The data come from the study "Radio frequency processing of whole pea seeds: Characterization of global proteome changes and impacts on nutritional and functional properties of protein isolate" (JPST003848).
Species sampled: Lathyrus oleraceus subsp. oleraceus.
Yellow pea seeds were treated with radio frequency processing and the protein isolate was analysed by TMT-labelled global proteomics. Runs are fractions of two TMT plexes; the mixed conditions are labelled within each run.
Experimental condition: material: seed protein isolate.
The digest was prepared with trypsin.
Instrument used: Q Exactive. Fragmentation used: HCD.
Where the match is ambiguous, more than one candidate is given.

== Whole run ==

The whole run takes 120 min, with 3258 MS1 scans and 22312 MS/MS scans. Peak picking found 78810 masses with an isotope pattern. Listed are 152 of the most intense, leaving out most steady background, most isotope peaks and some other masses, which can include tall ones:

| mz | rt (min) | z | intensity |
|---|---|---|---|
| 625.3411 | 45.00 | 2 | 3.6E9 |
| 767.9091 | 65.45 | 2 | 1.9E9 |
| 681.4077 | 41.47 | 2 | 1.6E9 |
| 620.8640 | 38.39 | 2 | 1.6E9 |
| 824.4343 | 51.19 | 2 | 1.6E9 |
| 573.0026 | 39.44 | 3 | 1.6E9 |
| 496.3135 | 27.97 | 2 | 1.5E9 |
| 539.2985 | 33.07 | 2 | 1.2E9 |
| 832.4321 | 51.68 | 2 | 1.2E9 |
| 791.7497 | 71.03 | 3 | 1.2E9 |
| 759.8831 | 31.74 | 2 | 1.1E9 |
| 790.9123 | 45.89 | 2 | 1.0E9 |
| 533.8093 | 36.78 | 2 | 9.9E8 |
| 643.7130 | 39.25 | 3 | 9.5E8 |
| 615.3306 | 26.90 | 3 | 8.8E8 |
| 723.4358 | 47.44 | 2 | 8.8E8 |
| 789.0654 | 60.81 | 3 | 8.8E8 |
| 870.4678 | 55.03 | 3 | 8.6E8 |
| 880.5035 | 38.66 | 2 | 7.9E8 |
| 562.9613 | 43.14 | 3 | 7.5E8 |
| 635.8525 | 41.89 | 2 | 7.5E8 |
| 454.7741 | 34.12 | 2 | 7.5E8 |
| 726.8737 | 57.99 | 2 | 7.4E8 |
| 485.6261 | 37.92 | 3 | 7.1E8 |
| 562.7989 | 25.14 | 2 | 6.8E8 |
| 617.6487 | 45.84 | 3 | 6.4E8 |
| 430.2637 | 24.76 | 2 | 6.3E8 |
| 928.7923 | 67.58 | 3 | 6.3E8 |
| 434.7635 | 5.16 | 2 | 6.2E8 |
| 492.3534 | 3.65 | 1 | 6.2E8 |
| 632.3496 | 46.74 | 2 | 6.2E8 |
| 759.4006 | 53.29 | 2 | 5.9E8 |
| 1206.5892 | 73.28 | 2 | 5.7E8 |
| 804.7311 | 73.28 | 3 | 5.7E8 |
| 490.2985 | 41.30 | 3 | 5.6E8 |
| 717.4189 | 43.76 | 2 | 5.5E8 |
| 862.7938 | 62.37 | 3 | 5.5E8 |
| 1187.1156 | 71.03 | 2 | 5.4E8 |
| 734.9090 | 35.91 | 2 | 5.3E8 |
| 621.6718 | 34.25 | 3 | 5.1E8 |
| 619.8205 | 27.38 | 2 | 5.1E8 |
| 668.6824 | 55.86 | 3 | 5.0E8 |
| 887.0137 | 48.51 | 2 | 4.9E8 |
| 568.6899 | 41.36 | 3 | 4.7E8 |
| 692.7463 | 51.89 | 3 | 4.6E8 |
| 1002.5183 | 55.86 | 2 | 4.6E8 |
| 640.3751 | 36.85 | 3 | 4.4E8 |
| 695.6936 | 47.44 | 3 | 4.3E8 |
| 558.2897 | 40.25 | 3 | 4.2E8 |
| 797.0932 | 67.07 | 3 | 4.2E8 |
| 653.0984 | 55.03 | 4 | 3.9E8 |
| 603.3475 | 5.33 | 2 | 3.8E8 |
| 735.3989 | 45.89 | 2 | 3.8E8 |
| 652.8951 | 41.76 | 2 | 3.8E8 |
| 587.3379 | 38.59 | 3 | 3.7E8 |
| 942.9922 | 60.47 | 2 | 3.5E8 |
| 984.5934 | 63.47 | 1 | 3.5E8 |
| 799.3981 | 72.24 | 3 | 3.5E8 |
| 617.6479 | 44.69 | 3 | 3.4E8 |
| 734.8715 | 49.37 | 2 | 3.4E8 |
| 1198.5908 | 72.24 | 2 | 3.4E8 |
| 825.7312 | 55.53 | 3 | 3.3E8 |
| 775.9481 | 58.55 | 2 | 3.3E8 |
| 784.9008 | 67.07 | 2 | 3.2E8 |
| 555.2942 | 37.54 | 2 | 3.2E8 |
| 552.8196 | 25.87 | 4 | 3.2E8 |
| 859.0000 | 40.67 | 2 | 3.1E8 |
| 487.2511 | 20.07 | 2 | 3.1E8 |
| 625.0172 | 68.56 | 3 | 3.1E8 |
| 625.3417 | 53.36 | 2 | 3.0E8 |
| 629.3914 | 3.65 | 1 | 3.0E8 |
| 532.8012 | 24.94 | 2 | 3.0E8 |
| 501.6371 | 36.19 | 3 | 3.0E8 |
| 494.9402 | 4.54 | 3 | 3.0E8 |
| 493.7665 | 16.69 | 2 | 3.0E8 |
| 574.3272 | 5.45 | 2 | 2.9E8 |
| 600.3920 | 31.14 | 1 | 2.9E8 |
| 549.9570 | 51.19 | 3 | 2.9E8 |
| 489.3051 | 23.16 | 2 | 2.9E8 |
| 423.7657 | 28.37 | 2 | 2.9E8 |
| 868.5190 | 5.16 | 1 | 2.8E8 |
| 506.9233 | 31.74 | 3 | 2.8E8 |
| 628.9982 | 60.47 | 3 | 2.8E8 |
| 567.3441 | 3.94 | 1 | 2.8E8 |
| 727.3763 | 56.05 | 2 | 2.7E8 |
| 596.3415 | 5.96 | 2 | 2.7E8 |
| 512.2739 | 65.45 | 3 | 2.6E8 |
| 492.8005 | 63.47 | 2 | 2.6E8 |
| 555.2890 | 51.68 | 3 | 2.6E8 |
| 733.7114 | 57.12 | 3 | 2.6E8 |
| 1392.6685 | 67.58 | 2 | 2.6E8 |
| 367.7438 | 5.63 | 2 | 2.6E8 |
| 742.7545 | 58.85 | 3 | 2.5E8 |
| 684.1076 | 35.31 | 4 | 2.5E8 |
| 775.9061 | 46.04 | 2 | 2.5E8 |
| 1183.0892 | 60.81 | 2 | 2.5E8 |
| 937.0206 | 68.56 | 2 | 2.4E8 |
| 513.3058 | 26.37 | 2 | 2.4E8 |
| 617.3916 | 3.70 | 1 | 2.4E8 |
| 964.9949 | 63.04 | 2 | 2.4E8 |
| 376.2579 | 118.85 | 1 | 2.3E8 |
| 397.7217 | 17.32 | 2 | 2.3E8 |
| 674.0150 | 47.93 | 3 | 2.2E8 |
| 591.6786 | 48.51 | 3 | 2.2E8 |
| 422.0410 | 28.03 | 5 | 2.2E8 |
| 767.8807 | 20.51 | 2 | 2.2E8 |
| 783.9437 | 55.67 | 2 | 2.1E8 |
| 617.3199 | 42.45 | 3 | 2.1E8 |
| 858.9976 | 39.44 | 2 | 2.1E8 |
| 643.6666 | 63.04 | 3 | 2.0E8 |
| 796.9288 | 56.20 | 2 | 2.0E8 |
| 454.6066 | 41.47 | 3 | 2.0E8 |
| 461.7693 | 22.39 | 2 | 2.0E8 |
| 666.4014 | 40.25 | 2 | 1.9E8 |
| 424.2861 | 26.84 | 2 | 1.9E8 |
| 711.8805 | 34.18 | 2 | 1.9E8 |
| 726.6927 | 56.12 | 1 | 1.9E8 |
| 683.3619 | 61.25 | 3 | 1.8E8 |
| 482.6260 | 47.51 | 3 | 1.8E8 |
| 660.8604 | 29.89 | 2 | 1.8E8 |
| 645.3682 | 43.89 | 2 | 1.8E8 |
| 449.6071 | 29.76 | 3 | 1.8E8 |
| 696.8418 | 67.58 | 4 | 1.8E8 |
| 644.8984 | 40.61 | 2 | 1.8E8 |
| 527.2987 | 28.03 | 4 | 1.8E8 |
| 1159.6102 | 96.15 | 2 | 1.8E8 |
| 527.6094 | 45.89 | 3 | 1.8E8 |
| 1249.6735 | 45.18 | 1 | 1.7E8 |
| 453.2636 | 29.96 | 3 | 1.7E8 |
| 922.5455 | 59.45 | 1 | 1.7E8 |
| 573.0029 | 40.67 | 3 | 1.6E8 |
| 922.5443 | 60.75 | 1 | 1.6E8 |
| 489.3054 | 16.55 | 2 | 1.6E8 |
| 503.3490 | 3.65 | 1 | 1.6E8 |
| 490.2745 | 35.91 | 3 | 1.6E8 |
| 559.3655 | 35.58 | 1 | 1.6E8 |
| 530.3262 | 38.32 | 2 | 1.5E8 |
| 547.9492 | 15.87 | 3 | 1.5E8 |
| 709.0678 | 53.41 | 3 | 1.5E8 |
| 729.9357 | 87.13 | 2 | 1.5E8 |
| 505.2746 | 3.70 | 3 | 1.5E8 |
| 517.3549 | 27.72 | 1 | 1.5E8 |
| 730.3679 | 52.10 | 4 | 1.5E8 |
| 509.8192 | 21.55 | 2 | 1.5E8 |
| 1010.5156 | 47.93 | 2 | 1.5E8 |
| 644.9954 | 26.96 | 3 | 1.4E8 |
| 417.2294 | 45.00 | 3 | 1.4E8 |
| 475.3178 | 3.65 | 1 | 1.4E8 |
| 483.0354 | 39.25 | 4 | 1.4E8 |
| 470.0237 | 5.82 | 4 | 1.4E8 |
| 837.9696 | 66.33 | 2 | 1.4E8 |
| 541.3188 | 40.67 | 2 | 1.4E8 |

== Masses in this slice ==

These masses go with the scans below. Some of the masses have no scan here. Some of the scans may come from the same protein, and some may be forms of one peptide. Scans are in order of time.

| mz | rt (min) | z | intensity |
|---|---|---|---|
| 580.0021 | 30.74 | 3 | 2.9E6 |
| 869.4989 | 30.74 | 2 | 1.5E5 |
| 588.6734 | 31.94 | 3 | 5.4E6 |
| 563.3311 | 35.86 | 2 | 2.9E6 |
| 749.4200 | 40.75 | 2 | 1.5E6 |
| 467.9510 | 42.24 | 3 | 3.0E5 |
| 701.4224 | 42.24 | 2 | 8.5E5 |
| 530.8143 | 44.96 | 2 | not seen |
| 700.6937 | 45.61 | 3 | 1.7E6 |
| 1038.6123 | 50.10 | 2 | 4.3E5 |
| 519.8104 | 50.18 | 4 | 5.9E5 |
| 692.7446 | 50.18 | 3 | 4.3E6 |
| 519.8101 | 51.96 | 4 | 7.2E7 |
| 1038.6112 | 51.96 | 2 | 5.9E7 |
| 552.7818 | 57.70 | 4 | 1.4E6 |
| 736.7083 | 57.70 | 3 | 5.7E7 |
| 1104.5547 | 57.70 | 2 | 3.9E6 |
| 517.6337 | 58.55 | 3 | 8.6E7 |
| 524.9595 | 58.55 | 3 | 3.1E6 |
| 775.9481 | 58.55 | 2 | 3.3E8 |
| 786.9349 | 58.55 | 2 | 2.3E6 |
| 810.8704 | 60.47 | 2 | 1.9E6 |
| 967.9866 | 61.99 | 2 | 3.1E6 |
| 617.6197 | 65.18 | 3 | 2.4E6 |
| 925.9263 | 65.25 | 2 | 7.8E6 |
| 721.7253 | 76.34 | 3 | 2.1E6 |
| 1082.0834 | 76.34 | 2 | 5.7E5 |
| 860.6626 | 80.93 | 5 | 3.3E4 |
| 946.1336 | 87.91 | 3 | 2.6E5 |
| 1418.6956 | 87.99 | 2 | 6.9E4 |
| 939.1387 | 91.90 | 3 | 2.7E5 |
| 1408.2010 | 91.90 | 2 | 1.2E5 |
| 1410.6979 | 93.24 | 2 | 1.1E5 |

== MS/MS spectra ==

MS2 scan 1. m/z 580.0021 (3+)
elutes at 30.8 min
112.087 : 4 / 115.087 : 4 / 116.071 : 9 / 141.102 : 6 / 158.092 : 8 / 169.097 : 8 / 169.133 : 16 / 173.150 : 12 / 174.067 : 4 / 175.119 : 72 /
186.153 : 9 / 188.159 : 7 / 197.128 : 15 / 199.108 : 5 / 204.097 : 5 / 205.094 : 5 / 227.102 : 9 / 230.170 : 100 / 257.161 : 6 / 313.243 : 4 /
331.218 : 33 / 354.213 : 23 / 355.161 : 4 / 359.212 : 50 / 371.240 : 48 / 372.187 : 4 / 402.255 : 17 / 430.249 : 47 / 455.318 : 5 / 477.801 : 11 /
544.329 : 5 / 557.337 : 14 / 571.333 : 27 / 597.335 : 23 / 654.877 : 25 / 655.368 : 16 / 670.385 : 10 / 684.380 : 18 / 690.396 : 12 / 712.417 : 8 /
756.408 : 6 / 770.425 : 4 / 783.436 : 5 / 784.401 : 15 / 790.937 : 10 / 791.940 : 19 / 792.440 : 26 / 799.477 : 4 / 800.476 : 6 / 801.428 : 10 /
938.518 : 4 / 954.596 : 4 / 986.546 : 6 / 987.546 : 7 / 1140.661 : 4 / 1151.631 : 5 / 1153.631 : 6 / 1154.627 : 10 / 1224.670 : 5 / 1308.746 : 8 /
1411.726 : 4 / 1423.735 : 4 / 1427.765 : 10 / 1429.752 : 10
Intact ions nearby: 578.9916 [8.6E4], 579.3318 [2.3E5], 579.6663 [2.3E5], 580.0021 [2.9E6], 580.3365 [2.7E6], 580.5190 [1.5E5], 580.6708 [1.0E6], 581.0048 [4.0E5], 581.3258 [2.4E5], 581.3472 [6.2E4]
Peptide matches:
1. [TMT6plex]-EAPAGEK[TMT6plex]PEPVR (0.99)
Fragment ions: whole tag = 230.170 | y1 = 175.119 | b1 = 359.212 | y3 = 371.240 | b2 = 430.249 | a1 = 331.218 | b7++ = 571.333 | y10++ = 654.877 | y5 = 597.335 | y3-NH3 = 354.213 | b9++ = 684.380 | a2 = 402.255 | internal PV-CO = 169.133 | b6 = 784.401 | internal PV = 197.128 | y11++ = 690.396 | y6++ = 477.801 | internal PE = 227.102 | internal AP = 169.097 | y1-NH3 = 158.092 | y10 = 1308.746 | internal PAGEK[TMT6plex] = 712.417 | y2-NH3 = 257.161 | a6 = 756.408 | internal AP-CO = 141.102 | internal GEK[TMT6plex] = 544.329 | internal K[TMT6plex]P = 455.318 | internal PE-CO = 199.108 | imm. R-NH3 = 112.087 | internal PAGE = 355.161 | y8 = 1140.661 | y6 = 954.596

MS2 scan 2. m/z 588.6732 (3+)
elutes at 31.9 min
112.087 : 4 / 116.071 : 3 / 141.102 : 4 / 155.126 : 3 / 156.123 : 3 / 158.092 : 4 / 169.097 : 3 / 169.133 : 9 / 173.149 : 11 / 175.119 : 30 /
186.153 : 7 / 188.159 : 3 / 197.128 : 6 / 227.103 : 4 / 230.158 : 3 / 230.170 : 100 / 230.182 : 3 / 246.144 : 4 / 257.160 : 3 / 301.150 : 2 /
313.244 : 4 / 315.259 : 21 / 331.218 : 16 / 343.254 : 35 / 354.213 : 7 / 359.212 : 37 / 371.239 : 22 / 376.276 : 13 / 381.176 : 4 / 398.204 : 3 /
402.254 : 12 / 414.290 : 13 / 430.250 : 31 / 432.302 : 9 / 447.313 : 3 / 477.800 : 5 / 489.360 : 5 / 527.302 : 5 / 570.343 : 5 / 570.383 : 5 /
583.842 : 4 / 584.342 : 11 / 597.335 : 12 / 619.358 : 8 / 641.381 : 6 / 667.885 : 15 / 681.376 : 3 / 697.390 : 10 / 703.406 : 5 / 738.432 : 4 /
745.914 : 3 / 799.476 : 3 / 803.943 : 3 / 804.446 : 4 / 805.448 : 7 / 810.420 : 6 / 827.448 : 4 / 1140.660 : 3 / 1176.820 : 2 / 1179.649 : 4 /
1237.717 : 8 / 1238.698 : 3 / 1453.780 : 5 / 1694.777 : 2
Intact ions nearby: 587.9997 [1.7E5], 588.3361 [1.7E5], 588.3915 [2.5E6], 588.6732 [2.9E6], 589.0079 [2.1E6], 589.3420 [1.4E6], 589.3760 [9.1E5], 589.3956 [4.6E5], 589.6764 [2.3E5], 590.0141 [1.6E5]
Peptide matches:
1. [TMT6plex]-EAPPGEK[TMT6plex]PEPVR (0.99)
Fragment ions: whole tag = 230.170 | b1 = 359.212 | b2 = 430.250 | y1 = 175.119 | y3 = 371.239 | a1 = 331.218 | y10++ = 667.885 | y5 = 597.335 | a2 = 402.254 | b7++ = 584.342 | b9++ = 697.390 | internal PV-CO = 169.133 | y9 = 1237.717 | y9++ = 619.358 | y3-NH3 = 354.213 | internal PGEK[TMT6plex] = 641.381 | b6 = 810.420 | internal PV = 197.128 | y6++ = 477.800 | y11++ = 703.406 | b3 = 527.302 | y1-NH3 = 158.092 | internal AP-CO = 141.102 | internal PPGE = 381.176 | imm. R-NH3 = 112.087 | internal PE = 227.103 | internal PPGEK[TMT6plex] = 738.432 | b10++ = 745.914 | y8 = 1140.660 | y2-NH3 = 257.160 | b5 = 681.376 | internal AP = 169.097

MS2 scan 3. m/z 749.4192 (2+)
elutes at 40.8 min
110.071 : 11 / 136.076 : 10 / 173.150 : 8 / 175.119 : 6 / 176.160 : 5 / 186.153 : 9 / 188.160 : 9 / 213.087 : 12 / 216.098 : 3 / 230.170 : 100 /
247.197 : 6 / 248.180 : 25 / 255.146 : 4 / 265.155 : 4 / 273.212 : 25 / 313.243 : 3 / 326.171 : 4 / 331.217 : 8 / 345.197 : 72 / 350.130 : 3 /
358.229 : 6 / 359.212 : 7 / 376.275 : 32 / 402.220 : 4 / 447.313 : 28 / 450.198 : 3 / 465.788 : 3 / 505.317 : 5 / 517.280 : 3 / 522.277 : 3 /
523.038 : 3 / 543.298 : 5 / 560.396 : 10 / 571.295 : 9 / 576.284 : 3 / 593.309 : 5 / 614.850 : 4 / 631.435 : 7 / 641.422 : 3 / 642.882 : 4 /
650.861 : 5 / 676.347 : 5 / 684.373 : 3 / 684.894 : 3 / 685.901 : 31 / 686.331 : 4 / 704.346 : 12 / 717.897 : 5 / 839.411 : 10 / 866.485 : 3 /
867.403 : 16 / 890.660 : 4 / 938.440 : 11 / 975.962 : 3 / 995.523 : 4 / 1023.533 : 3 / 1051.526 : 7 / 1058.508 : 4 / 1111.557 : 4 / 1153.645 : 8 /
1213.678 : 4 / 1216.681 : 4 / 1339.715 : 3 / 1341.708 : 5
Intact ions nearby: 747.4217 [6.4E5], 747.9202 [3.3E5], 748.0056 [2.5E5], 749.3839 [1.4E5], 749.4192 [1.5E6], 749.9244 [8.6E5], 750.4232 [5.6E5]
Peptide matches:
1. [TMT6plex]-N[Deamidated]GSSQYAIAK[TMT6plex] (0.99)
Fragment ions: whole tag = 230.170 | b1 = 345.197 | y1 = 376.275 | y2 = 447.313 | b6 = 867.403 | b5 = 704.346 | b7 = 938.440 | y3 = 560.396 | imm. Y = 136.076 | a6 = 839.411 | y9 = 1153.645 | y4 = 631.435 | b8 = 1051.526 | a5 = 676.347 | b5-H2O = 686.331 | b2 = 402.220 | b4 = 576.284 | internal SQYA = 450.198 | a8 = 1023.533

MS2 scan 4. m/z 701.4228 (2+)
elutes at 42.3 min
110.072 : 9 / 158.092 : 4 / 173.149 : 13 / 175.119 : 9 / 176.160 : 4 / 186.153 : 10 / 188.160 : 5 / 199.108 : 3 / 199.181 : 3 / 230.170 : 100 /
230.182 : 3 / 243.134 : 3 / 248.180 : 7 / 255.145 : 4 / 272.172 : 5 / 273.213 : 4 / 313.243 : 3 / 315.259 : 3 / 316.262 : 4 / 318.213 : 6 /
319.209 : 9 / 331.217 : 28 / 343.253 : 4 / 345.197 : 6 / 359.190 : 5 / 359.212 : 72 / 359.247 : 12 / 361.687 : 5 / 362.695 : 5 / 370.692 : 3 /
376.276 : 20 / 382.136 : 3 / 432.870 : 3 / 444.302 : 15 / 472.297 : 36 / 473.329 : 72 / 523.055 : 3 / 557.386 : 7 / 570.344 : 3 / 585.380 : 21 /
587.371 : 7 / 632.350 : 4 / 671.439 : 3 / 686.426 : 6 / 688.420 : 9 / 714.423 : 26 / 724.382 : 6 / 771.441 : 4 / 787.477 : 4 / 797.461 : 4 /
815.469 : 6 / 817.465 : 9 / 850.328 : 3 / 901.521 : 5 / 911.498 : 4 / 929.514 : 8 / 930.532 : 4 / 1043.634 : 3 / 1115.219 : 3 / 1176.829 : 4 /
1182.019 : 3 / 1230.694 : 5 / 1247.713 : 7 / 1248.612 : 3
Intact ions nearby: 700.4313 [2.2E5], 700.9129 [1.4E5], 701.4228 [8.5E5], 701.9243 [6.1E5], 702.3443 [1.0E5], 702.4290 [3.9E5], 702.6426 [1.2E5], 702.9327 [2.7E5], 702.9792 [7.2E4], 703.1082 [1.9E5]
Peptide matches:
1. [TMT6plex]-EIIETNPK[TMT6plex] (0.99)
Fragment ions: whole tag = 230.170 | b1 = 359.212 | y2 = 473.329 | b2 = 472.297 | a1 = 331.217 | b4 = 714.423 | b3 = 585.380 | y1 = 376.276 | a2 = 444.302 | y1-NH3 = 359.247 | y5 = 817.465 | y4 = 688.420 | b6 = 929.514 | y3 = 587.371 | a3 = 557.386 | a4 = 686.426 | b5 = 815.469 | a6 = 901.521 | b6-H2O = 911.498 | b5-H2O = 797.461 | a5 = 787.477 | y3-NH3 = 570.344 | y7 = 1043.634 | internal IE = 243.134

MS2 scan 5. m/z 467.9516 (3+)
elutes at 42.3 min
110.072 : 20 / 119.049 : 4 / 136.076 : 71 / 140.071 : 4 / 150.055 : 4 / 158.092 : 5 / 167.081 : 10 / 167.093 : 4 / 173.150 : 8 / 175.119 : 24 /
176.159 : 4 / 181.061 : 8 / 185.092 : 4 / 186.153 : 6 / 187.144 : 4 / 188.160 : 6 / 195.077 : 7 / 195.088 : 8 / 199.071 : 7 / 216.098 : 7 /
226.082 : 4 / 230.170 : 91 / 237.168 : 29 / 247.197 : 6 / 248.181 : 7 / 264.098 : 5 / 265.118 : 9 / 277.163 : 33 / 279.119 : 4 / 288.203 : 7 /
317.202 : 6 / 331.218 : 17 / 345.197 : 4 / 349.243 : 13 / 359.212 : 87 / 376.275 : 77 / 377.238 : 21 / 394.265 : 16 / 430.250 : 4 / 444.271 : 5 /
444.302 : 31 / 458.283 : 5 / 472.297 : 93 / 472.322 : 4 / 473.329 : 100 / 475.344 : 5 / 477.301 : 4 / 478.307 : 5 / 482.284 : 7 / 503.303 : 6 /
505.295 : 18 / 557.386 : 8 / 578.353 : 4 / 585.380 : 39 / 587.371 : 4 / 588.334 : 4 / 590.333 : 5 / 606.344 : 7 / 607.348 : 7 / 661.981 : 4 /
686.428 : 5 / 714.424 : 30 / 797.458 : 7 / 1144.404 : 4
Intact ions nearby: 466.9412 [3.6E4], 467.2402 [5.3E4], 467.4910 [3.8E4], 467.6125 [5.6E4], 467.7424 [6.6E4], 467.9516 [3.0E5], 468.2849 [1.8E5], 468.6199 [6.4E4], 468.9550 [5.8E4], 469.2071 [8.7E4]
The same neutral mass as scan 4, in a different charge state and at about the same time. Recurring here: scan 4's b1, b2, b3, b4, y1, y2 and y3.
Peptide matches:
1. [TMT6plex]-EIIETNPK[TMT6plex] (0.99)
Fragment ions: y2 = 473.329 | b2 = 472.297 | whole tag = 230.170 | b1 = 359.212 | y1 = 376.275 | b3 = 585.380 | a2 = 444.302 | b4 = 714.424 | y2++ = 237.168 | a1 = 331.218 | a3 = 557.386 | internal TN = 216.098 | b5-H2O = 797.458 | a4 = 686.428 | y3 = 587.371

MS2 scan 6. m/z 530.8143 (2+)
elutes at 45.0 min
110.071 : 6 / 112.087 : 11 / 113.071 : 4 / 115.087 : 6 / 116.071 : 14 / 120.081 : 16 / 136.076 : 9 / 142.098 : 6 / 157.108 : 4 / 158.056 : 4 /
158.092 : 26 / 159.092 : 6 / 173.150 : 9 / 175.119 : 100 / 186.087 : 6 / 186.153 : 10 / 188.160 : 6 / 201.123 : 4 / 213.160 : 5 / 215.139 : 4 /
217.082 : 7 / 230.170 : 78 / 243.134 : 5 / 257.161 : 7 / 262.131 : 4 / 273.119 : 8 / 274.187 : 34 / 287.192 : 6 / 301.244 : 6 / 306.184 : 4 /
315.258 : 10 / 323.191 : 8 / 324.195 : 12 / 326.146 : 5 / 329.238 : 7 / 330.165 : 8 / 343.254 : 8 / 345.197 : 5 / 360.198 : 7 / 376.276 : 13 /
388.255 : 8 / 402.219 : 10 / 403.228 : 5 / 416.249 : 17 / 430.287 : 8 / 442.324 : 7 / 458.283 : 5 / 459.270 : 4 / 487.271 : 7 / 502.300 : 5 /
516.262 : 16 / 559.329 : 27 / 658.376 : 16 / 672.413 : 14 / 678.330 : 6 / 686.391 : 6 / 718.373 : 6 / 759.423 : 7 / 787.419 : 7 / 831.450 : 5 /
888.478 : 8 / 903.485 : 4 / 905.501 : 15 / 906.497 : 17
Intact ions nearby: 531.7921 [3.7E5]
Peptide matches:
1. [TMT6plex]-ISELVDR (0.35)
Fragment ions: y1 = 175.119 | whole tag = 230.170 | b3 = 559.329 | y1-NH3 = 158.092 | b4 = 672.413 | imm. R-NH3 = 112.087 | a1 = 315.258 | b2 = 430.287 | internal SEL = 330.165 | b1 = 343.254 | y2-NH3 = 273.119 | y6 = 718.373 | y4 = 502.300 | y1-H2O = 157.108

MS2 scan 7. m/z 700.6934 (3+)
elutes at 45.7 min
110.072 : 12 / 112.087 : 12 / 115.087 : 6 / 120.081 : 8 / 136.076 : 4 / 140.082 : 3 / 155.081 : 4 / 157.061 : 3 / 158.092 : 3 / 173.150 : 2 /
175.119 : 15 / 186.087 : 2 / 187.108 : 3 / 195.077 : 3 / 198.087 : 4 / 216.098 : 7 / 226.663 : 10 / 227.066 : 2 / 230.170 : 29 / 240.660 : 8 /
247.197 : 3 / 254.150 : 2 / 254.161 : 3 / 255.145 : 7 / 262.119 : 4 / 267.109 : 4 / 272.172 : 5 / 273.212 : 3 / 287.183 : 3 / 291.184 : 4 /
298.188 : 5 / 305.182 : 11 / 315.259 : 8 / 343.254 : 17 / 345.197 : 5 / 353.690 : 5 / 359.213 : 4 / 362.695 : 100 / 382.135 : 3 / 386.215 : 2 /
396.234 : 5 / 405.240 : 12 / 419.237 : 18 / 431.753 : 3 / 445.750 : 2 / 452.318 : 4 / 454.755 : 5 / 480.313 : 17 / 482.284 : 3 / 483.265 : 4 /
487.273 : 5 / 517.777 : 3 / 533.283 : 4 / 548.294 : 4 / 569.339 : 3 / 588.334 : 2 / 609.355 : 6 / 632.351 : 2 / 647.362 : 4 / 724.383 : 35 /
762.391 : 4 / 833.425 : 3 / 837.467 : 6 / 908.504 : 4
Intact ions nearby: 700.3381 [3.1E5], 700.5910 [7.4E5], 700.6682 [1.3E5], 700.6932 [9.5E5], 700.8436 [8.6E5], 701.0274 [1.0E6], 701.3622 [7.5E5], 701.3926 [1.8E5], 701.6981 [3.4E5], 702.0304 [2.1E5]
Peptide matches: no confident match

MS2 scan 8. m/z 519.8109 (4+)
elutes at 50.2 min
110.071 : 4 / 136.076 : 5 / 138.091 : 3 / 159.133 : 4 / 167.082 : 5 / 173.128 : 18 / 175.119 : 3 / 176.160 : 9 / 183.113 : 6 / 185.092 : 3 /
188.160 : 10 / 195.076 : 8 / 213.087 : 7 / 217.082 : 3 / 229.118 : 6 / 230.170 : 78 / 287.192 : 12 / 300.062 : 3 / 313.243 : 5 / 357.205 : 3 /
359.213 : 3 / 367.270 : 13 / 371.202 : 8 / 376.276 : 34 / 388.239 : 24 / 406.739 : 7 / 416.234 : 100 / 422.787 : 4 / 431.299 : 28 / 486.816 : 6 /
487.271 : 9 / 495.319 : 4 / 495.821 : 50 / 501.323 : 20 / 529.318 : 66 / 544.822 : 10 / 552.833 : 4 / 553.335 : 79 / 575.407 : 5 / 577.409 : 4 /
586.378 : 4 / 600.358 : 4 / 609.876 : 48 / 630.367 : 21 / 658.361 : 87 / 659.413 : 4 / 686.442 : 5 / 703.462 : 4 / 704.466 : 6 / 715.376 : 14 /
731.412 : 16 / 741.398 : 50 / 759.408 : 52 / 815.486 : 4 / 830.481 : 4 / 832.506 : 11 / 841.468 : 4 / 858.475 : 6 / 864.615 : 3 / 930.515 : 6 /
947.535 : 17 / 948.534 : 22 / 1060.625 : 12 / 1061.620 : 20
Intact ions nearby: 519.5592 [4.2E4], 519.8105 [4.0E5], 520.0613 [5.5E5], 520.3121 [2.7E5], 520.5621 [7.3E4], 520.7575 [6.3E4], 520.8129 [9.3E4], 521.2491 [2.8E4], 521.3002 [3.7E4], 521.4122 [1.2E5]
Peptide matches:
1. [TMT6plex]-GELETVLDEQK[TMT6plex]K[TMT6plex] (0.99)
Fragment ions: b2 = 416.234 | b4 = 658.361 | y5++ = 553.335 | whole tag = 230.170 | b3 = 529.318 | b5 = 759.408 | b5-H2O = 741.398 | y4++ = 495.821 | y6++ = 609.876 | y1 = 376.276 | y3++ = 431.299 | a2 = 388.239 | a4 = 630.367 | a3 = 501.323 | a5 = 731.412 | y2++ = 367.270 | b1 = 287.192 | y5-NH3++ = 544.822 | internal LD = 229.118 | b6 = 858.475 | y4-H2O++ = 486.816 | a6 = 830.481 | y7++ = 659.413 | y3-NH3++ = 422.787

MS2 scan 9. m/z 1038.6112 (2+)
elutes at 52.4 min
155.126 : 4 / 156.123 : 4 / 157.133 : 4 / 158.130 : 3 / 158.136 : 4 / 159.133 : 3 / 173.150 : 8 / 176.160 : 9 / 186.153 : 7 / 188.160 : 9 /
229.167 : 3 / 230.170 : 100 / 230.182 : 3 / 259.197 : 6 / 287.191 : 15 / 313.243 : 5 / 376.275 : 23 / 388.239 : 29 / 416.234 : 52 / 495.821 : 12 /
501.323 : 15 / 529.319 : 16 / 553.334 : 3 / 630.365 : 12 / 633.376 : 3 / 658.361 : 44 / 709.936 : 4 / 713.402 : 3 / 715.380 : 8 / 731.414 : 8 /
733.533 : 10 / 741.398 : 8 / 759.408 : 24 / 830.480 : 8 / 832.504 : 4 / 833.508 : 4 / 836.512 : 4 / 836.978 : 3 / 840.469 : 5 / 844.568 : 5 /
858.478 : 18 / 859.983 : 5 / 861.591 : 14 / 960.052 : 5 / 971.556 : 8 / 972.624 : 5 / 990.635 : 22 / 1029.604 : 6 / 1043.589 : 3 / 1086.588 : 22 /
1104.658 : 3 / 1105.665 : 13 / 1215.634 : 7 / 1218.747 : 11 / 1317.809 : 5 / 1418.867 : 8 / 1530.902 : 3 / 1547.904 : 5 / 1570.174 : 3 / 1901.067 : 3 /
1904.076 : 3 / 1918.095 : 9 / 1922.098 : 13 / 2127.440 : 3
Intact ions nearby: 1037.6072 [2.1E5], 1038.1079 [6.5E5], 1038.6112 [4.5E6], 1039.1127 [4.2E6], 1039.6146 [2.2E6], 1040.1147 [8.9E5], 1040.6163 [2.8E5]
The same neutral mass as scan 8, at another charge, but 2 min later. The peaks in common include scan 8's b1, b2, b3, b4, b5, b6 and y1.
Peptide matches:
1. [TMT6plex]-GELETVLDEQK[TMT6plex]K[TMT6plex] (0.99)
Fragment ions: whole tag = 230.170 | b2 = 416.234 | b4 = 658.361 | a2 = 388.239 | b5 = 759.408 | y1 = 376.275 | b8 = 1086.588 | y4 = 990.635 | b6 = 858.478 | b3 = 529.319 | b1 = 287.191 | a3 = 501.323 | y3 = 861.591 | y5 = 1105.665 | a4 = 630.365 | y6 = 1218.747 | y2 = 733.533 | b7 = 971.556 | b5-H2O = 741.398 | a5 = 731.414 | y8 = 1418.867 | a6 = 830.480 | b9 = 1215.634 | p-H2O++ = 1029.604 | a1 = 259.197 | y3-NH3 = 844.568 | y4-H2O = 972.624 | y9 = 1547.904 | y7 = 1317.809 | b6-H2O = 840.469 | y8++ = 709.936

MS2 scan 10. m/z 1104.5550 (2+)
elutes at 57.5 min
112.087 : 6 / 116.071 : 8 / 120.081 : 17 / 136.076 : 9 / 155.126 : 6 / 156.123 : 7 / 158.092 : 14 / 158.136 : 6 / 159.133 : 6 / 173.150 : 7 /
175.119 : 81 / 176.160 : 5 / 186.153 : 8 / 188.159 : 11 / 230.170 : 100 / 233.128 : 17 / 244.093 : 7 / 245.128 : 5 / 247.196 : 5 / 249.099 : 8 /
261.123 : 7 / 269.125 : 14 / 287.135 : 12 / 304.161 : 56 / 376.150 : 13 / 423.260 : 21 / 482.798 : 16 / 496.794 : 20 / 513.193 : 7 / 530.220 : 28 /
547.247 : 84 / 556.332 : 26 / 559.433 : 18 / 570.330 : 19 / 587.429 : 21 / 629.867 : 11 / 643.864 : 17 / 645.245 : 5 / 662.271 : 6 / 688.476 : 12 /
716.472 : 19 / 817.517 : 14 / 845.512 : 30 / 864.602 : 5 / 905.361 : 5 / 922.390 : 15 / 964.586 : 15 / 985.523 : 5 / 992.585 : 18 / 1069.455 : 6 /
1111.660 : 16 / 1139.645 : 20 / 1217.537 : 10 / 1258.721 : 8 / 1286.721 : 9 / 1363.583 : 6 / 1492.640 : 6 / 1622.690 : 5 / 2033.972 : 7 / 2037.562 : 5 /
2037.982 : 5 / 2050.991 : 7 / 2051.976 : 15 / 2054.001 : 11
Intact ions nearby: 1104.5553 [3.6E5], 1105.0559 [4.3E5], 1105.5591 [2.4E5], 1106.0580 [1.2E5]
Peptide matches:
1. [TMT6plex]-K[TMT6plex]EEFFFPYDNEER (0.99)
Fragment ions: whole tag = 230.170 | y4 = 547.247 | y1 = 175.119 | y2 = 304.161 | b3 = 845.512 | y4-NH3 = 530.220 | b1 = 587.429 | b5 = 1139.645 | b2 = 716.472 | a1 = 559.433 | b4 = 992.585 | imm. F = 120.081 | b6++ = 643.864 | internal PY-CO = 233.128 | a5 = 1111.660 | a4 = 964.586 | y7 = 922.390 | a3 = 817.517 | y1-NH3 = 158.092 | internal PYD = 376.150 | a2 = 688.476 | y2-NH3 = 287.135 | imm. Y = 136.076 | b6 = 1286.721 | a6 = 1258.721 | internal PY = 261.123 | b12 = 2033.972 | internal NE = 244.093 | y10 = 1363.583 | y8 = 1069.455 | y11 = 1492.640 | y5 = 662.271 | imm. R-NH3 = 112.087 | internal FP = 245.128 | y7-NH3 = 905.361 | y5-NH3 = 645.245

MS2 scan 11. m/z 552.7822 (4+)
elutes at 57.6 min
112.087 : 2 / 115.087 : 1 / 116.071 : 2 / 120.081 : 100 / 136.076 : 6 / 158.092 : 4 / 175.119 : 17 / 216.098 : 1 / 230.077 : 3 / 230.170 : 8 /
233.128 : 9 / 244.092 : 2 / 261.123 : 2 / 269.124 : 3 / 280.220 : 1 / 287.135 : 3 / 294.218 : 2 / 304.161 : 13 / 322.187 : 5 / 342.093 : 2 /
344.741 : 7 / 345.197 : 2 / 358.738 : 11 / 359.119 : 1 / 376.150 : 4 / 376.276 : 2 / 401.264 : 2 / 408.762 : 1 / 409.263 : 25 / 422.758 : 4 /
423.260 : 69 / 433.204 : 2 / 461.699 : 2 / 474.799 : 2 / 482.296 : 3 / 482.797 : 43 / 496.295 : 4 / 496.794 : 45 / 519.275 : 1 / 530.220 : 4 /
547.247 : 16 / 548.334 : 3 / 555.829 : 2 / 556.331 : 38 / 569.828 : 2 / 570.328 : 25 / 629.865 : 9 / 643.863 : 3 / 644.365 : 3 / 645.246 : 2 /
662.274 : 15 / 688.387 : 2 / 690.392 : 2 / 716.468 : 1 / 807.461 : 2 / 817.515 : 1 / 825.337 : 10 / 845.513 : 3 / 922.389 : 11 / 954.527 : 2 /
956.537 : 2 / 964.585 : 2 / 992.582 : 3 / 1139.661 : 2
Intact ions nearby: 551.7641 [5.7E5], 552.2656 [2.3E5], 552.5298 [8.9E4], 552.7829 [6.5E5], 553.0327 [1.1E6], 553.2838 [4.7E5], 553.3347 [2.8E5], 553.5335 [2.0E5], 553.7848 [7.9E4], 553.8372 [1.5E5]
The same neutral mass as scan 10, in a different charge state and at about the same time. Recurring here: scan 10's b3, b4, b6++, y1, y2, y4, y5 and y7.
Peptide matches:
1. [TMT6plex]-K[TMT6plex]EEFFFPYDNEER (0.99)
Fragment ions: imm. F = 120.081 | b3++ = 423.260 | b4++ = 496.794 | b5++ = 570.328 | y1 = 175.119 | y4 = 547.247 | y5 = 662.274 | y2 = 304.161 | b2++ = 358.738 | y7 = 922.389 | y6 = 825.337 | internal PY-CO = 233.128 | whole tag = 230.170 | imm. Y = 136.076 | y1-NH3 = 158.092 | y4-NH3 = 530.220 | internal PYD = 376.150 | b6++ M+1 = 644.365 | b3 = 845.513 | internal DN = 230.077 | b6++ = 643.863 | y2-NH3 = 287.135 | b4 = 992.582 | y3 = 433.204 | y5-NH3 = 645.246 | b1++ = 294.218 | a4 = 964.585 | imm. R-NH3 = 112.087 | internal PY = 261.123 | internal NE = 244.092 | y7++ = 461.699 | b2 = 716.468 | a3 = 817.515 | internal NE-CO = 216.098 | internal DNE = 359.119

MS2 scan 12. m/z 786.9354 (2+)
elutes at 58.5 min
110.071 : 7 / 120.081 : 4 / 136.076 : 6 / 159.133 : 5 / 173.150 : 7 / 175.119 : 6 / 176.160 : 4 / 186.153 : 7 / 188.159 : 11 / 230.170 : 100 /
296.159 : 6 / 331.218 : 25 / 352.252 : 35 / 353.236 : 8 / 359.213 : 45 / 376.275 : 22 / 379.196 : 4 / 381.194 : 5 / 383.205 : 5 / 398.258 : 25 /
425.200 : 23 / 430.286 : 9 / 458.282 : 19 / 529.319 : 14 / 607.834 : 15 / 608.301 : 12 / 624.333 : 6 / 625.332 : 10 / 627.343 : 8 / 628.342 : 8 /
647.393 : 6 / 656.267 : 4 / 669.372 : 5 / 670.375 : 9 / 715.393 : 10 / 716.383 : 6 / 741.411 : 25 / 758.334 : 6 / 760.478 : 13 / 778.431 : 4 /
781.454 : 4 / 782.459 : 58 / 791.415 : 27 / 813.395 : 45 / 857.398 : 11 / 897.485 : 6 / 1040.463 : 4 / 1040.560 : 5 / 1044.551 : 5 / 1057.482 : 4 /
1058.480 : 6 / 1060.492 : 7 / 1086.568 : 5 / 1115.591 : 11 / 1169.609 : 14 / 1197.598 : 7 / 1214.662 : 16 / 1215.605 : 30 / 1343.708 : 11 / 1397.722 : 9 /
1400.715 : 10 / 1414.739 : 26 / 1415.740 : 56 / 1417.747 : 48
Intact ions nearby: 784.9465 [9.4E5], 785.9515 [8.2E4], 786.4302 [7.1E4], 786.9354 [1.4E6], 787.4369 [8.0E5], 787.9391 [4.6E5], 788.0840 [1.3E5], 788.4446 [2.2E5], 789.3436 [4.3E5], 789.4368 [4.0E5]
Peptide matches:
1. [TMT6plex]-EVAFDIAAEK[TMT6plex] + a sodium ion in place of a proton (+21.982 Da) (site open) (0.90)
Fragment ions: whole tag = 230.170 | y5 = 782.459 | b1 = 359.213 | b5 = 791.415 | a1 = 331.218 | y1 = 376.275 | b2 = 458.282 | y9 = 1214.662 | y9++ = 607.834 | b3 = 529.319 | a9 = 1169.609 | y8 = 1115.591 | a2 = 430.286 | b9 = 1197.598 | y6 = 897.485 | y4 = 669.372 | y7 = 1044.551 | imm. F = 120.081

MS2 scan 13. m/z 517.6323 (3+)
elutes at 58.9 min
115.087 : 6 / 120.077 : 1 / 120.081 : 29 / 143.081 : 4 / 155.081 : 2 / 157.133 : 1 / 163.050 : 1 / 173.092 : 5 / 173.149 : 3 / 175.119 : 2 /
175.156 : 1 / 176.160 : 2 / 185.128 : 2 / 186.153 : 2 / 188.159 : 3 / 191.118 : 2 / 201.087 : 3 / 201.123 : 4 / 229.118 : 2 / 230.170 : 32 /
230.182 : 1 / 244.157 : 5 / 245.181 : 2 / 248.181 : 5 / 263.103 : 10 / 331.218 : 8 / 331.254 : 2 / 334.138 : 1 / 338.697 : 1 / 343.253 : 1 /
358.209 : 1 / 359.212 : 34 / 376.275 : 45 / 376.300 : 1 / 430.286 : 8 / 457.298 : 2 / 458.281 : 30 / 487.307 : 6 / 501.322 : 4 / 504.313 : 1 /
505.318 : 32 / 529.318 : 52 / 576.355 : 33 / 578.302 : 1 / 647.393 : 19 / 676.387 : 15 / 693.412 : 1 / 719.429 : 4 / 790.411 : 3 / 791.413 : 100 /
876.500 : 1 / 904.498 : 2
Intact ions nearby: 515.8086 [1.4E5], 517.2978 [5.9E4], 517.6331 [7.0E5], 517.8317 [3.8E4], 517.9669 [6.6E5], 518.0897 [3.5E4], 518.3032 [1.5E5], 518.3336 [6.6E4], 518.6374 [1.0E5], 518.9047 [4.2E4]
Relative to scan 12, this peptide measures about 21.98 Da lighter. The peaks in common include scan 12's b1, b2, b3, b5 and y1. Shifted by that mass: scan 12's y4 to 647.393.
Peptide matches:
1. [TMT6plex]-EVAFDIAAEK[TMT6plex] (0.99)
Fragment ions: b5 = 791.413 | b3 = 529.318 | y1 = 376.275 | b1 = 359.212 | y3 = 576.355 | whole tag = 230.170 | y2 = 505.318 | b2 = 458.281 | imm. F = 120.081 | y4 = 647.393 | b4 = 676.387 | internal FD = 263.103 | a2 = 430.286 | a1 = 331.218 | y2-H2O = 487.307 | internal AA-CO = 115.087 | y2-H2O++ = 244.157 | internal AE-CO = 173.092 | a3 = 501.322 | internal AA = 143.081 | internal DI-CO = 201.123 | internal AE = 201.087 | b6 = 904.498 | internal DI = 229.118 | internal IA = 185.128 | internal AFD = 334.138 | internal IA-CO = 157.133 | a6 = 876.500

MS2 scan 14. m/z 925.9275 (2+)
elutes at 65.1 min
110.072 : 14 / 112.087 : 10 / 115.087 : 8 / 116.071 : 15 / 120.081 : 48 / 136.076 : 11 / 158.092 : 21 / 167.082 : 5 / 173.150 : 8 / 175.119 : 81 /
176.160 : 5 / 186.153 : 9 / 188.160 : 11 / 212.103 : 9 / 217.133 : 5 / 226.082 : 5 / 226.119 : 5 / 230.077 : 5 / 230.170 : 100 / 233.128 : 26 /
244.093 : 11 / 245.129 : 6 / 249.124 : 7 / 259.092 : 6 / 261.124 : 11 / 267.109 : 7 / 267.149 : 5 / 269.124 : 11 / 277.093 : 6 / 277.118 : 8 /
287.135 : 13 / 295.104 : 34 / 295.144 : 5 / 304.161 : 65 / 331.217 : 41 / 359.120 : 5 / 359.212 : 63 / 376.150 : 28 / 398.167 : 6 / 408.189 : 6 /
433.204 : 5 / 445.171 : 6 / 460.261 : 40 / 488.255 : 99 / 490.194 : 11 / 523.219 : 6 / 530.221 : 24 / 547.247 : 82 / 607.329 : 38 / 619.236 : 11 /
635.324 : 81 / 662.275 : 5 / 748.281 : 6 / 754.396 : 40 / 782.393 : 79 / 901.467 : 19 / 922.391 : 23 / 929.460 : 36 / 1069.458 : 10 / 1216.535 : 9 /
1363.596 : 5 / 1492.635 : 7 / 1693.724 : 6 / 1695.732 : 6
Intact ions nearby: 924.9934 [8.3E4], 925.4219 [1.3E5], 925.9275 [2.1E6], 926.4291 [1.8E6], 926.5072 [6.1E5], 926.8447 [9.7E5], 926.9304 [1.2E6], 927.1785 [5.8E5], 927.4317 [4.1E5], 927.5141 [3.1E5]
Relative to scan 10, this peptide measures about 357.25 Da lighter. Recurring here: scan 10's y1, y2, y4, y5, y7, y8, y10 and y11. Shifted by that mass: that scan's b2 to 359.212 (b1 here), b3 to 488.255 (b2 here), b4 to 635.324 (b3 here), b5 to 782.393 (b4 here), b6 to 929.460 (b5 here).
Peptide matches:
1. [TMT6plex]-EEFFFPYDNEER (0.99)
Fragment ions: whole tag = 230.170 | b2 = 488.255 | y4 = 547.247 | y1 = 175.119 | b3 = 635.324 | b4 = 782.393 | y2 = 304.161 | b1 = 359.212 | imm. F = 120.081 | a1 = 331.217 | a2 = 460.261 | a4 = 754.396 | a3 = 607.329 | b5 = 929.460 | internal PYD = 376.150 | internal PY-CO = 233.128 | y4-NH3 = 530.221 | y7 = 922.391 | y1-NH3 = 158.092 | a5 = 901.467 | y2-NH3 = 287.135 | internal NE = 244.093 | internal PYDNE = 619.236 | imm. Y = 136.076 | internal PYDN = 490.194 | internal PY = 261.124 | y8 = 1069.458 | imm. R-NH3 = 112.087 | y9 = 1216.535 | internal EF = 277.118 | internal EF-CO = 249.124 | y11 = 1492.635 | internal FPY = 408.189 | internal FP = 245.129 | internal FPYD = 523.219 | internal EE = 259.092 | internal PYDNEE = 748.281 | internal FF-CO = 267.149 | internal FF = 295.144 | y3 = 433.204 | y5 = 662.275 | y10 = 1363.596 | internal FP-CO = 217.133 | internal DNE = 359.120 | internal DN = 230.077 | internal NE-H2O = 226.082

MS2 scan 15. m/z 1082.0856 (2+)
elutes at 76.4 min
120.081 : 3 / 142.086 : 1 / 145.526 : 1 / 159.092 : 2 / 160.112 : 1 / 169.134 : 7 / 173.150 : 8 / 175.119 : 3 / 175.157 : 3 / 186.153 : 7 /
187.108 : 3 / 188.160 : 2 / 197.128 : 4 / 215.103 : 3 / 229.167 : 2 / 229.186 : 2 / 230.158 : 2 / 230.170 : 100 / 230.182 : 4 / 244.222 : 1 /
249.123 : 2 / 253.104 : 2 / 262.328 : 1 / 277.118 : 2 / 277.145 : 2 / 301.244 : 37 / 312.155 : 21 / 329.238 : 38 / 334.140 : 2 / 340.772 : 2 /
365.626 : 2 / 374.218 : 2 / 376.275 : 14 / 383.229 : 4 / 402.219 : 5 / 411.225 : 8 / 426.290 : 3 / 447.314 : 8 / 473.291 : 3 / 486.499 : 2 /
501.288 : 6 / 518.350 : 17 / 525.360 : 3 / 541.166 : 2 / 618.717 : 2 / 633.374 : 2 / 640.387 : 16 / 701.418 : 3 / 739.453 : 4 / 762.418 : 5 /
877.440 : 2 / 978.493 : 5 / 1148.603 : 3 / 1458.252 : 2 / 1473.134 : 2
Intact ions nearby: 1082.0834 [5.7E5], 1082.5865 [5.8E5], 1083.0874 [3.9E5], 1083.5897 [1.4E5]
Peptide matches:
1. [TMT6plex]-VPVDVFEGITDEDAAK[TMT6plex] (0.99)
Fragment ions: whole tag = 230.170 | b1 = 329.238 | a1 = 301.244 | internal PVD = 312.155 | y3 = 518.350 | b4 = 640.387 | y1 = 376.275 | y2 = 447.314 | internal PVDV = 411.225 | internal PV-CO = 169.134 | y5 = 762.418 | y7 = 978.493 | internal PV = 197.128 | b5 = 739.453 | y9 = 1148.603 | imm. F = 120.081 | b2 = 426.290 | internal VD-CO = 187.108 | internal VD = 215.103 | b3 = 525.360 | y4 = 633.374 | y6 = 877.440 | internal FEG = 334.140 | internal FE = 277.118 | internal FE-CO = 249.123

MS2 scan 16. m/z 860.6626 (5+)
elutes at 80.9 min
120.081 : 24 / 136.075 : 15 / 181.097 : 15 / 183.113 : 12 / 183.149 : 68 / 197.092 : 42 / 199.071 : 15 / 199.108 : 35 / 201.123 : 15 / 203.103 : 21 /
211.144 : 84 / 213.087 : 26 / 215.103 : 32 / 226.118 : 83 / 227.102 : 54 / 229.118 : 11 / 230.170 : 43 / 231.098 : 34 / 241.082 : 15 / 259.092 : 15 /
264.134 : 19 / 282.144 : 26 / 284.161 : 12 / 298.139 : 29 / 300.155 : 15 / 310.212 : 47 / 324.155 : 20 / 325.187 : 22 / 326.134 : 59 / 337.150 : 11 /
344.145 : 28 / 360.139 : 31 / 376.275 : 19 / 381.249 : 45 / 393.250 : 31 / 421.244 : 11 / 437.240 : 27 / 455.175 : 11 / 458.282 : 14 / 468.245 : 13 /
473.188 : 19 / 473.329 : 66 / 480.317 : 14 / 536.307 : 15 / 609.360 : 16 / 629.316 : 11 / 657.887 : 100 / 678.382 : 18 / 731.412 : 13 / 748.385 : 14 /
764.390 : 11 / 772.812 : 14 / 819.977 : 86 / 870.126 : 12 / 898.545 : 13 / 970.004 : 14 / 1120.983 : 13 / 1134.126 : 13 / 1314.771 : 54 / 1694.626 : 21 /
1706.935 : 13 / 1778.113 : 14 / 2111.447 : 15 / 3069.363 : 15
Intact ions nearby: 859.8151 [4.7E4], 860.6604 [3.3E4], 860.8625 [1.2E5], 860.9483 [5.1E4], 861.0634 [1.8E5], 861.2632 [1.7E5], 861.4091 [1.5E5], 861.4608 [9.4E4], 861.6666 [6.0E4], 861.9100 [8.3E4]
Peptide matches:
1. [Acetyl]-ATEEPIVAVESVPEPIVTEPTTVTEPQVPEK[TMT6plex]EEPK[TMT6plex] (0.90)
Fragment ions: y7++ = 657.887 | y10++ = 819.977 | y2 = 473.329 | b3-H2O = 326.134 | y7 = 1314.771 | internal PIV = 310.212 | internal PIVA = 381.249 | whole tag = 230.170 | b2-H2O = 197.092 | b2 = 215.103 | internal TEE = 360.139 | b3 = 344.145 | internal PEPI = 437.240 | internal AVE-H2O = 282.144 | internal PQV = 325.187 | internal PEP = 324.155 | y1 = 376.275 | b4 = 473.188 | y6++ = 609.360 | internal AVE = 300.155 | internal PEPIV = 536.307 | internal PIVAV = 480.317 | y4 = 731.412 | y16++ = 1134.126 | internal SVP = 284.161 | b4-H2O = 455.175 | internal PTTVTE = 629.316

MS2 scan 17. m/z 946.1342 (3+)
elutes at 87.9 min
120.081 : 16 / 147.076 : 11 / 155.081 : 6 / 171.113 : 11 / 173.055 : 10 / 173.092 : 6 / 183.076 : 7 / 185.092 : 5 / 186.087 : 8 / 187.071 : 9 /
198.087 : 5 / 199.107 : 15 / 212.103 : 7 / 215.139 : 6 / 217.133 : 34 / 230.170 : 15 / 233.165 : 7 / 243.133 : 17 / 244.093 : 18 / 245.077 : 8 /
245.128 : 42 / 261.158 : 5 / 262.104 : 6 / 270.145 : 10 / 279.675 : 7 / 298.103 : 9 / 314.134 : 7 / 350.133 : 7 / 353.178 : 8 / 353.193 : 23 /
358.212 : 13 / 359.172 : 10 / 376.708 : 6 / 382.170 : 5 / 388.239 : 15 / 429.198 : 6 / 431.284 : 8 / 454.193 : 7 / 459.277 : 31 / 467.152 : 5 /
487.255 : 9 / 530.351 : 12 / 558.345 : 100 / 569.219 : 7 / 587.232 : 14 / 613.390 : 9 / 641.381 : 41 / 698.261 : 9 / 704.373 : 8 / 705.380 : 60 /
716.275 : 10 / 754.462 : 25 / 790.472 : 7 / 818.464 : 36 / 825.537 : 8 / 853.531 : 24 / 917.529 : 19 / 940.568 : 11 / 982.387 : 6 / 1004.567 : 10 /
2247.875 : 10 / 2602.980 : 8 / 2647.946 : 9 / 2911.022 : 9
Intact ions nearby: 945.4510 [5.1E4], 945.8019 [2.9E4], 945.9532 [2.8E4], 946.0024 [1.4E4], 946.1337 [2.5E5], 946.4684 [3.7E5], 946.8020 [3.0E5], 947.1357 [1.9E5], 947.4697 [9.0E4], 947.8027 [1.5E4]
Peptide matches:
1. [TMT6plex]-GTAVM[Oxidation]LVSPTDGTDEIANPFIEADGA (0.90)
Fragment ions: b4 = 558.345 | b5 = 705.380 | b5-CH4SO = 641.381 | b6 = 818.464 | b3 = 459.277 | b6-CH4SO = 754.462 | b7-CH4SO = 853.531 | b7 = 917.529 | y3-H2O = 244.093 | imm. F = 120.081 | b2 = 388.239 | whole tag = 230.170 | internal PTDGTD = 587.232 | internal PFI = 358.212 | a4 = 530.351 | b8-CH4SO = 940.568 | y2 = 147.076 | internal NPF = 359.172 | b8 = 1004.567 | internal PFIE = 487.255 | a3 = 431.284 | internal PTD = 314.134 | a6 = 790.472 | internal DEIA = 429.198 | y3 = 262.104

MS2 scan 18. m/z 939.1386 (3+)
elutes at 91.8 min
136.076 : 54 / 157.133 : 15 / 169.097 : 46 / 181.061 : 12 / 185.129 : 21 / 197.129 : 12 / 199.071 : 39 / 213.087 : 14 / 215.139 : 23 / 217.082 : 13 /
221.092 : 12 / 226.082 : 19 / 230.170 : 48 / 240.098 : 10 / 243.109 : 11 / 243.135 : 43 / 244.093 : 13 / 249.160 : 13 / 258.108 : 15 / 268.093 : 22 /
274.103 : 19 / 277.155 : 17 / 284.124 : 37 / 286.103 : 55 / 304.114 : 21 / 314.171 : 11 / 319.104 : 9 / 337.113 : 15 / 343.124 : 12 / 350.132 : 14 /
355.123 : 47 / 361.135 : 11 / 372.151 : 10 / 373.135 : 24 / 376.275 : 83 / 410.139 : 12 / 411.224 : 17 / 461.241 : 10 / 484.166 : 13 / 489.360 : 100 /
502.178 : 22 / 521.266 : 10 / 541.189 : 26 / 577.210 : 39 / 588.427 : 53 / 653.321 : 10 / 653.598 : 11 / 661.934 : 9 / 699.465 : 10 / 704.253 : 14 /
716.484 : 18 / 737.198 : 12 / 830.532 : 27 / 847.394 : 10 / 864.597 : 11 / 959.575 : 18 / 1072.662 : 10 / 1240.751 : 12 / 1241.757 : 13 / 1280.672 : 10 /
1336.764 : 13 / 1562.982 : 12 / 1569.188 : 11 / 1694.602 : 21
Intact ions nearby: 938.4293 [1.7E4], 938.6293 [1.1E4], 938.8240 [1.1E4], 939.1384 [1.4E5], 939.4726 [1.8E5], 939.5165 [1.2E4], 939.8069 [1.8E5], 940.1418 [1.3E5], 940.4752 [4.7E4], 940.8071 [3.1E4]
Peptide matches:
1. [Acetyl]-SSSSEGYAIELYMDPALENQVLK[TMT6plex] (0.99)
Fragment ions: y2 = 489.360 | y1 = 376.275 | b3-H2O = 286.103 | imm. Y = 136.076 | y3 = 588.427 | whole tag = 230.170 | internal PA = 169.097 | internal IE = 243.135 | b6 = 577.210 | b2-H2O = 199.071 | internal DPA = 284.124 | y5 = 830.532 | b4-H2O = 373.135 | internal IE-CO = 215.139 | b5-H2O = 502.178 | b3 = 304.114 | internal AI = 185.129 | internal EN-H2O = 226.082 | internal SEG = 274.103 | y4 = 716.484 | y6 = 959.575 | internal LY = 277.155 | internal PALE = 411.224 | internal AI-CO = 157.133 | internal DP = 213.087 | internal EN = 244.093 | internal LY-CO = 249.160 | y9 M+1 = 1241.757 | b2 = 217.082 | internal GY = 221.092 | internal YMD = 410.139 | y9 = 1240.751 | internal NQ = 243.109 | internal SSEG = 361.135 | internal AIE = 314.171 | internal ENQ = 372.151 | y7 = 1072.662 | y4-NH3 = 699.465 | internal PALENQ = 653.321

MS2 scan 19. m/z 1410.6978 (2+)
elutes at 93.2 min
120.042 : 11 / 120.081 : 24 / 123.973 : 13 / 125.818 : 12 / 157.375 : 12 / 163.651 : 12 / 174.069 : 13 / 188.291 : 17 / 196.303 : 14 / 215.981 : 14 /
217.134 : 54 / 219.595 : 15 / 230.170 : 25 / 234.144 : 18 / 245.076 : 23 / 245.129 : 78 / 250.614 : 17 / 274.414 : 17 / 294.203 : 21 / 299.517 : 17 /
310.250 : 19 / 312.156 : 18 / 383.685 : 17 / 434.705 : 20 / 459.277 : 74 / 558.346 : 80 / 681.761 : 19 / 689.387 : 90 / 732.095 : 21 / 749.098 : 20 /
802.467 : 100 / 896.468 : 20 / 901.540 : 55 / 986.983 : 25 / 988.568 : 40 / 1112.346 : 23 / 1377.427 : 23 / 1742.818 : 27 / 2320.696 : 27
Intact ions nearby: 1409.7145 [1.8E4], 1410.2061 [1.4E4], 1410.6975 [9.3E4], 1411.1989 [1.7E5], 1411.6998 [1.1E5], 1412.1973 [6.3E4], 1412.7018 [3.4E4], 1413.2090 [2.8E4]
Relative to scan 17, the neutral mass is about 16.00 Da lighter. Recurring here: scan 17's b3 and b4. Moved by the same mass: that scan's b5 to 689.387, b6 to 802.467, b7 to 901.540, b8 to 988.568.
Peptide matches:
1. [TMT6plex]-GTAVMLVSPTDGTDEIANPFIEADGA (0.60)
Fragment ions: b6 = 802.467 | b5 = 689.387 | b4 = 558.346 | internal PF = 245.129 | b3 = 459.277 | b7 = 901.540 | internal PF-CO = 217.134 | b8 = 988.568 | whole tag = 230.170 | imm. F = 120.081 | internal DE = 245.076

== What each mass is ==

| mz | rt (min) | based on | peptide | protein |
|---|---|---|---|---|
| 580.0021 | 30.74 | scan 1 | [TMT6plex]-EAPAGEK[TMT6plex]PEPVR | 40S ribosomal protein S15-4 (A0A9D4W5F4) |
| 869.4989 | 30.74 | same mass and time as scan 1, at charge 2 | [TMT6plex]-EAPAGEK[TMT6plex]PEPVR | 40S ribosomal protein S15-4 (A0A9D4W5F4) |
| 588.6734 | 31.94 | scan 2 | [TMT6plex]-EAPPGEK[TMT6plex]PEPVR | a variant or close relative of 40S ribosomal protein S15-4 (A0A9D4W5F4) |
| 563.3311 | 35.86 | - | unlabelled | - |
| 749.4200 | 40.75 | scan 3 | [TMT6plex]-N[Deamidated]GSSQYAIAK[TMT6plex] | Histone H1 (P08283) |
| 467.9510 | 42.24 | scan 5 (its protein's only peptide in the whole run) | [TMT6plex]-EIIETNPK[TMT6plex] | Coatomer subunit beta (A0A9D4VXQ5) (rests on one peptide) |
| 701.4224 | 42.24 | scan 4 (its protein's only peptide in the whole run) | [TMT6plex]-EIIETNPK[TMT6plex] | Coatomer subunit beta (A0A9D4VXQ5) (rests on one peptide) |
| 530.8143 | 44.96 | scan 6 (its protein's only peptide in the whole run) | [TMT6plex]-ISELVDR (only a guess) | Auxin transport protein BIG (A0A9D4Y3L3), if the peptide is right (rests on one peptide) |
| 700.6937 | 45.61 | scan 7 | unlabelled | - |
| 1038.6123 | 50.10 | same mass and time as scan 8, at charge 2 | [TMT6plex]-GELETVLDEQK[TMT6plex]K[TMT6plex] | p54 |
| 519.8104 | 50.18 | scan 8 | [TMT6plex]-GELETVLDEQK[TMT6plex]K[TMT6plex] | p54 |
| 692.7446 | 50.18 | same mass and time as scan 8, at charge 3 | [TMT6plex]-GELETVLDEQK[TMT6plex]K[TMT6plex] | p54 |
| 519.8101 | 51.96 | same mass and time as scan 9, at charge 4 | [TMT6plex]-GELETVLDEQK[TMT6plex]K[TMT6plex] | p54 |
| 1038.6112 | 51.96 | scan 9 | [TMT6plex]-GELETVLDEQK[TMT6plex]K[TMT6plex] | p54 |
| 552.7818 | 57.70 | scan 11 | [TMT6plex]-K[TMT6plex]EEFFFPYDNEER | p54 |
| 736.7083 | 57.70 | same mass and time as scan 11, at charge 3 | [TMT6plex]-K[TMT6plex]EEFFFPYDNEER | p54 |
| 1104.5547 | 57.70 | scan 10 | [TMT6plex]-K[TMT6plex]EEFFFPYDNEER | p54 |
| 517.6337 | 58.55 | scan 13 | [TMT6plex]-EVAFDIAAEK[TMT6plex] | p54 |
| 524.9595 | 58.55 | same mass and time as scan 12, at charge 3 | [TMT6plex]-EVAFDIAAEK[TMT6plex] with a sodium ion in place of a proton (+21.982 Da); the site is not settled | p54 |
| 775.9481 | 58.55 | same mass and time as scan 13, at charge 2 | [TMT6plex]-EVAFDIAAEK[TMT6plex] | p54 |
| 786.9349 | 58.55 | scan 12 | [TMT6plex]-EVAFDIAAEK[TMT6plex] with a sodium ion in place of a proton (+21.982 Da); the site is not settled | p54 |
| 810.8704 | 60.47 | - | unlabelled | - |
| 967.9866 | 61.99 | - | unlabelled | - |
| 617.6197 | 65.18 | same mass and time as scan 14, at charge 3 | [TMT6plex]-EEFFFPYDNEER | p54 |
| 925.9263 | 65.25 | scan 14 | [TMT6plex]-EEFFFPYDNEER | p54 |
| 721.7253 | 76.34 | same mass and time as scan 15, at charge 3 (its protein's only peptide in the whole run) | [TMT6plex]-VPVDVFEGITDEDAAK[TMT6plex] | Succinate--CoA ligase [ADP-forming] subunit beta, mitochondrial (A0A9D4W4K5) (rests on one peptide) |
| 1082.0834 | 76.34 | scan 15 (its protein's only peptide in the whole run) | [TMT6plex]-VPVDVFEGITDEDAAK[TMT6plex] | Succinate--CoA ligase [ADP-forming] subunit beta, mitochondrial (A0A9D4W4K5) (rests on one peptide) |
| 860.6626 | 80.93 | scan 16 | [Acetyl]-ATEEPIVAVESVPEPIVTEPTTVTEPQVPEK[TMT6plex]EEPK[TMT6plex] | a variant or close relative of Histone H1 (P08283) |
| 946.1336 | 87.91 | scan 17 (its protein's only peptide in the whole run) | [TMT6plex]-GTAVM[Oxidation]LVSPTDGTDEIANPFIEADGA | Sm-like protein lsm7 (A0A9D5AR30) (rests on one peptide) |
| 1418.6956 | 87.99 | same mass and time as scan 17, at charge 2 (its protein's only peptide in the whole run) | [TMT6plex]-GTAVM[Oxidation]LVSPTDGTDEIANPFIEADGA | Sm-like protein lsm7 (A0A9D5AR30) (rests on one peptide) |
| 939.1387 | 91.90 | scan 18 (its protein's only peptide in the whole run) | [Acetyl]-SSSSEGYAIELYMDPALENQVLK[TMT6plex] | Uncharacterized protein (A0A9D5GV44) (rests on one peptide) |
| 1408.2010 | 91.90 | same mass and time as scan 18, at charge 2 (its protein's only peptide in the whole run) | [Acetyl]-SSSSEGYAIELYMDPALENQVLK[TMT6plex] | Uncharacterized protein (A0A9D5GV44) (rests on one peptide) |
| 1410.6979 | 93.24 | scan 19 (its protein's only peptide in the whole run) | [TMT6plex]-GTAVMLVSPTDGTDEIANPFIEADGA (uncertain) | Sm-like protein lsm7 (A0A9D5AR30), if the peptide is right (rests on one peptide) |

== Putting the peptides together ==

- Scans 1 and 2: 2 peptides of 40S ribosomal protein S15-4 (KIW84_061584, A0A9D4W5F4) or of its close relatives.
- Scans 3 and 16: 2 peptides of Histone H1 (P08283) or of its close relatives.
- Scans 8, 9, 10, 11, 12, 13 and 14: 4 peptides of p54 protein (p54, O49927). These scans cover residues 249-260, 445-454 and 462-474 of its 483 residues.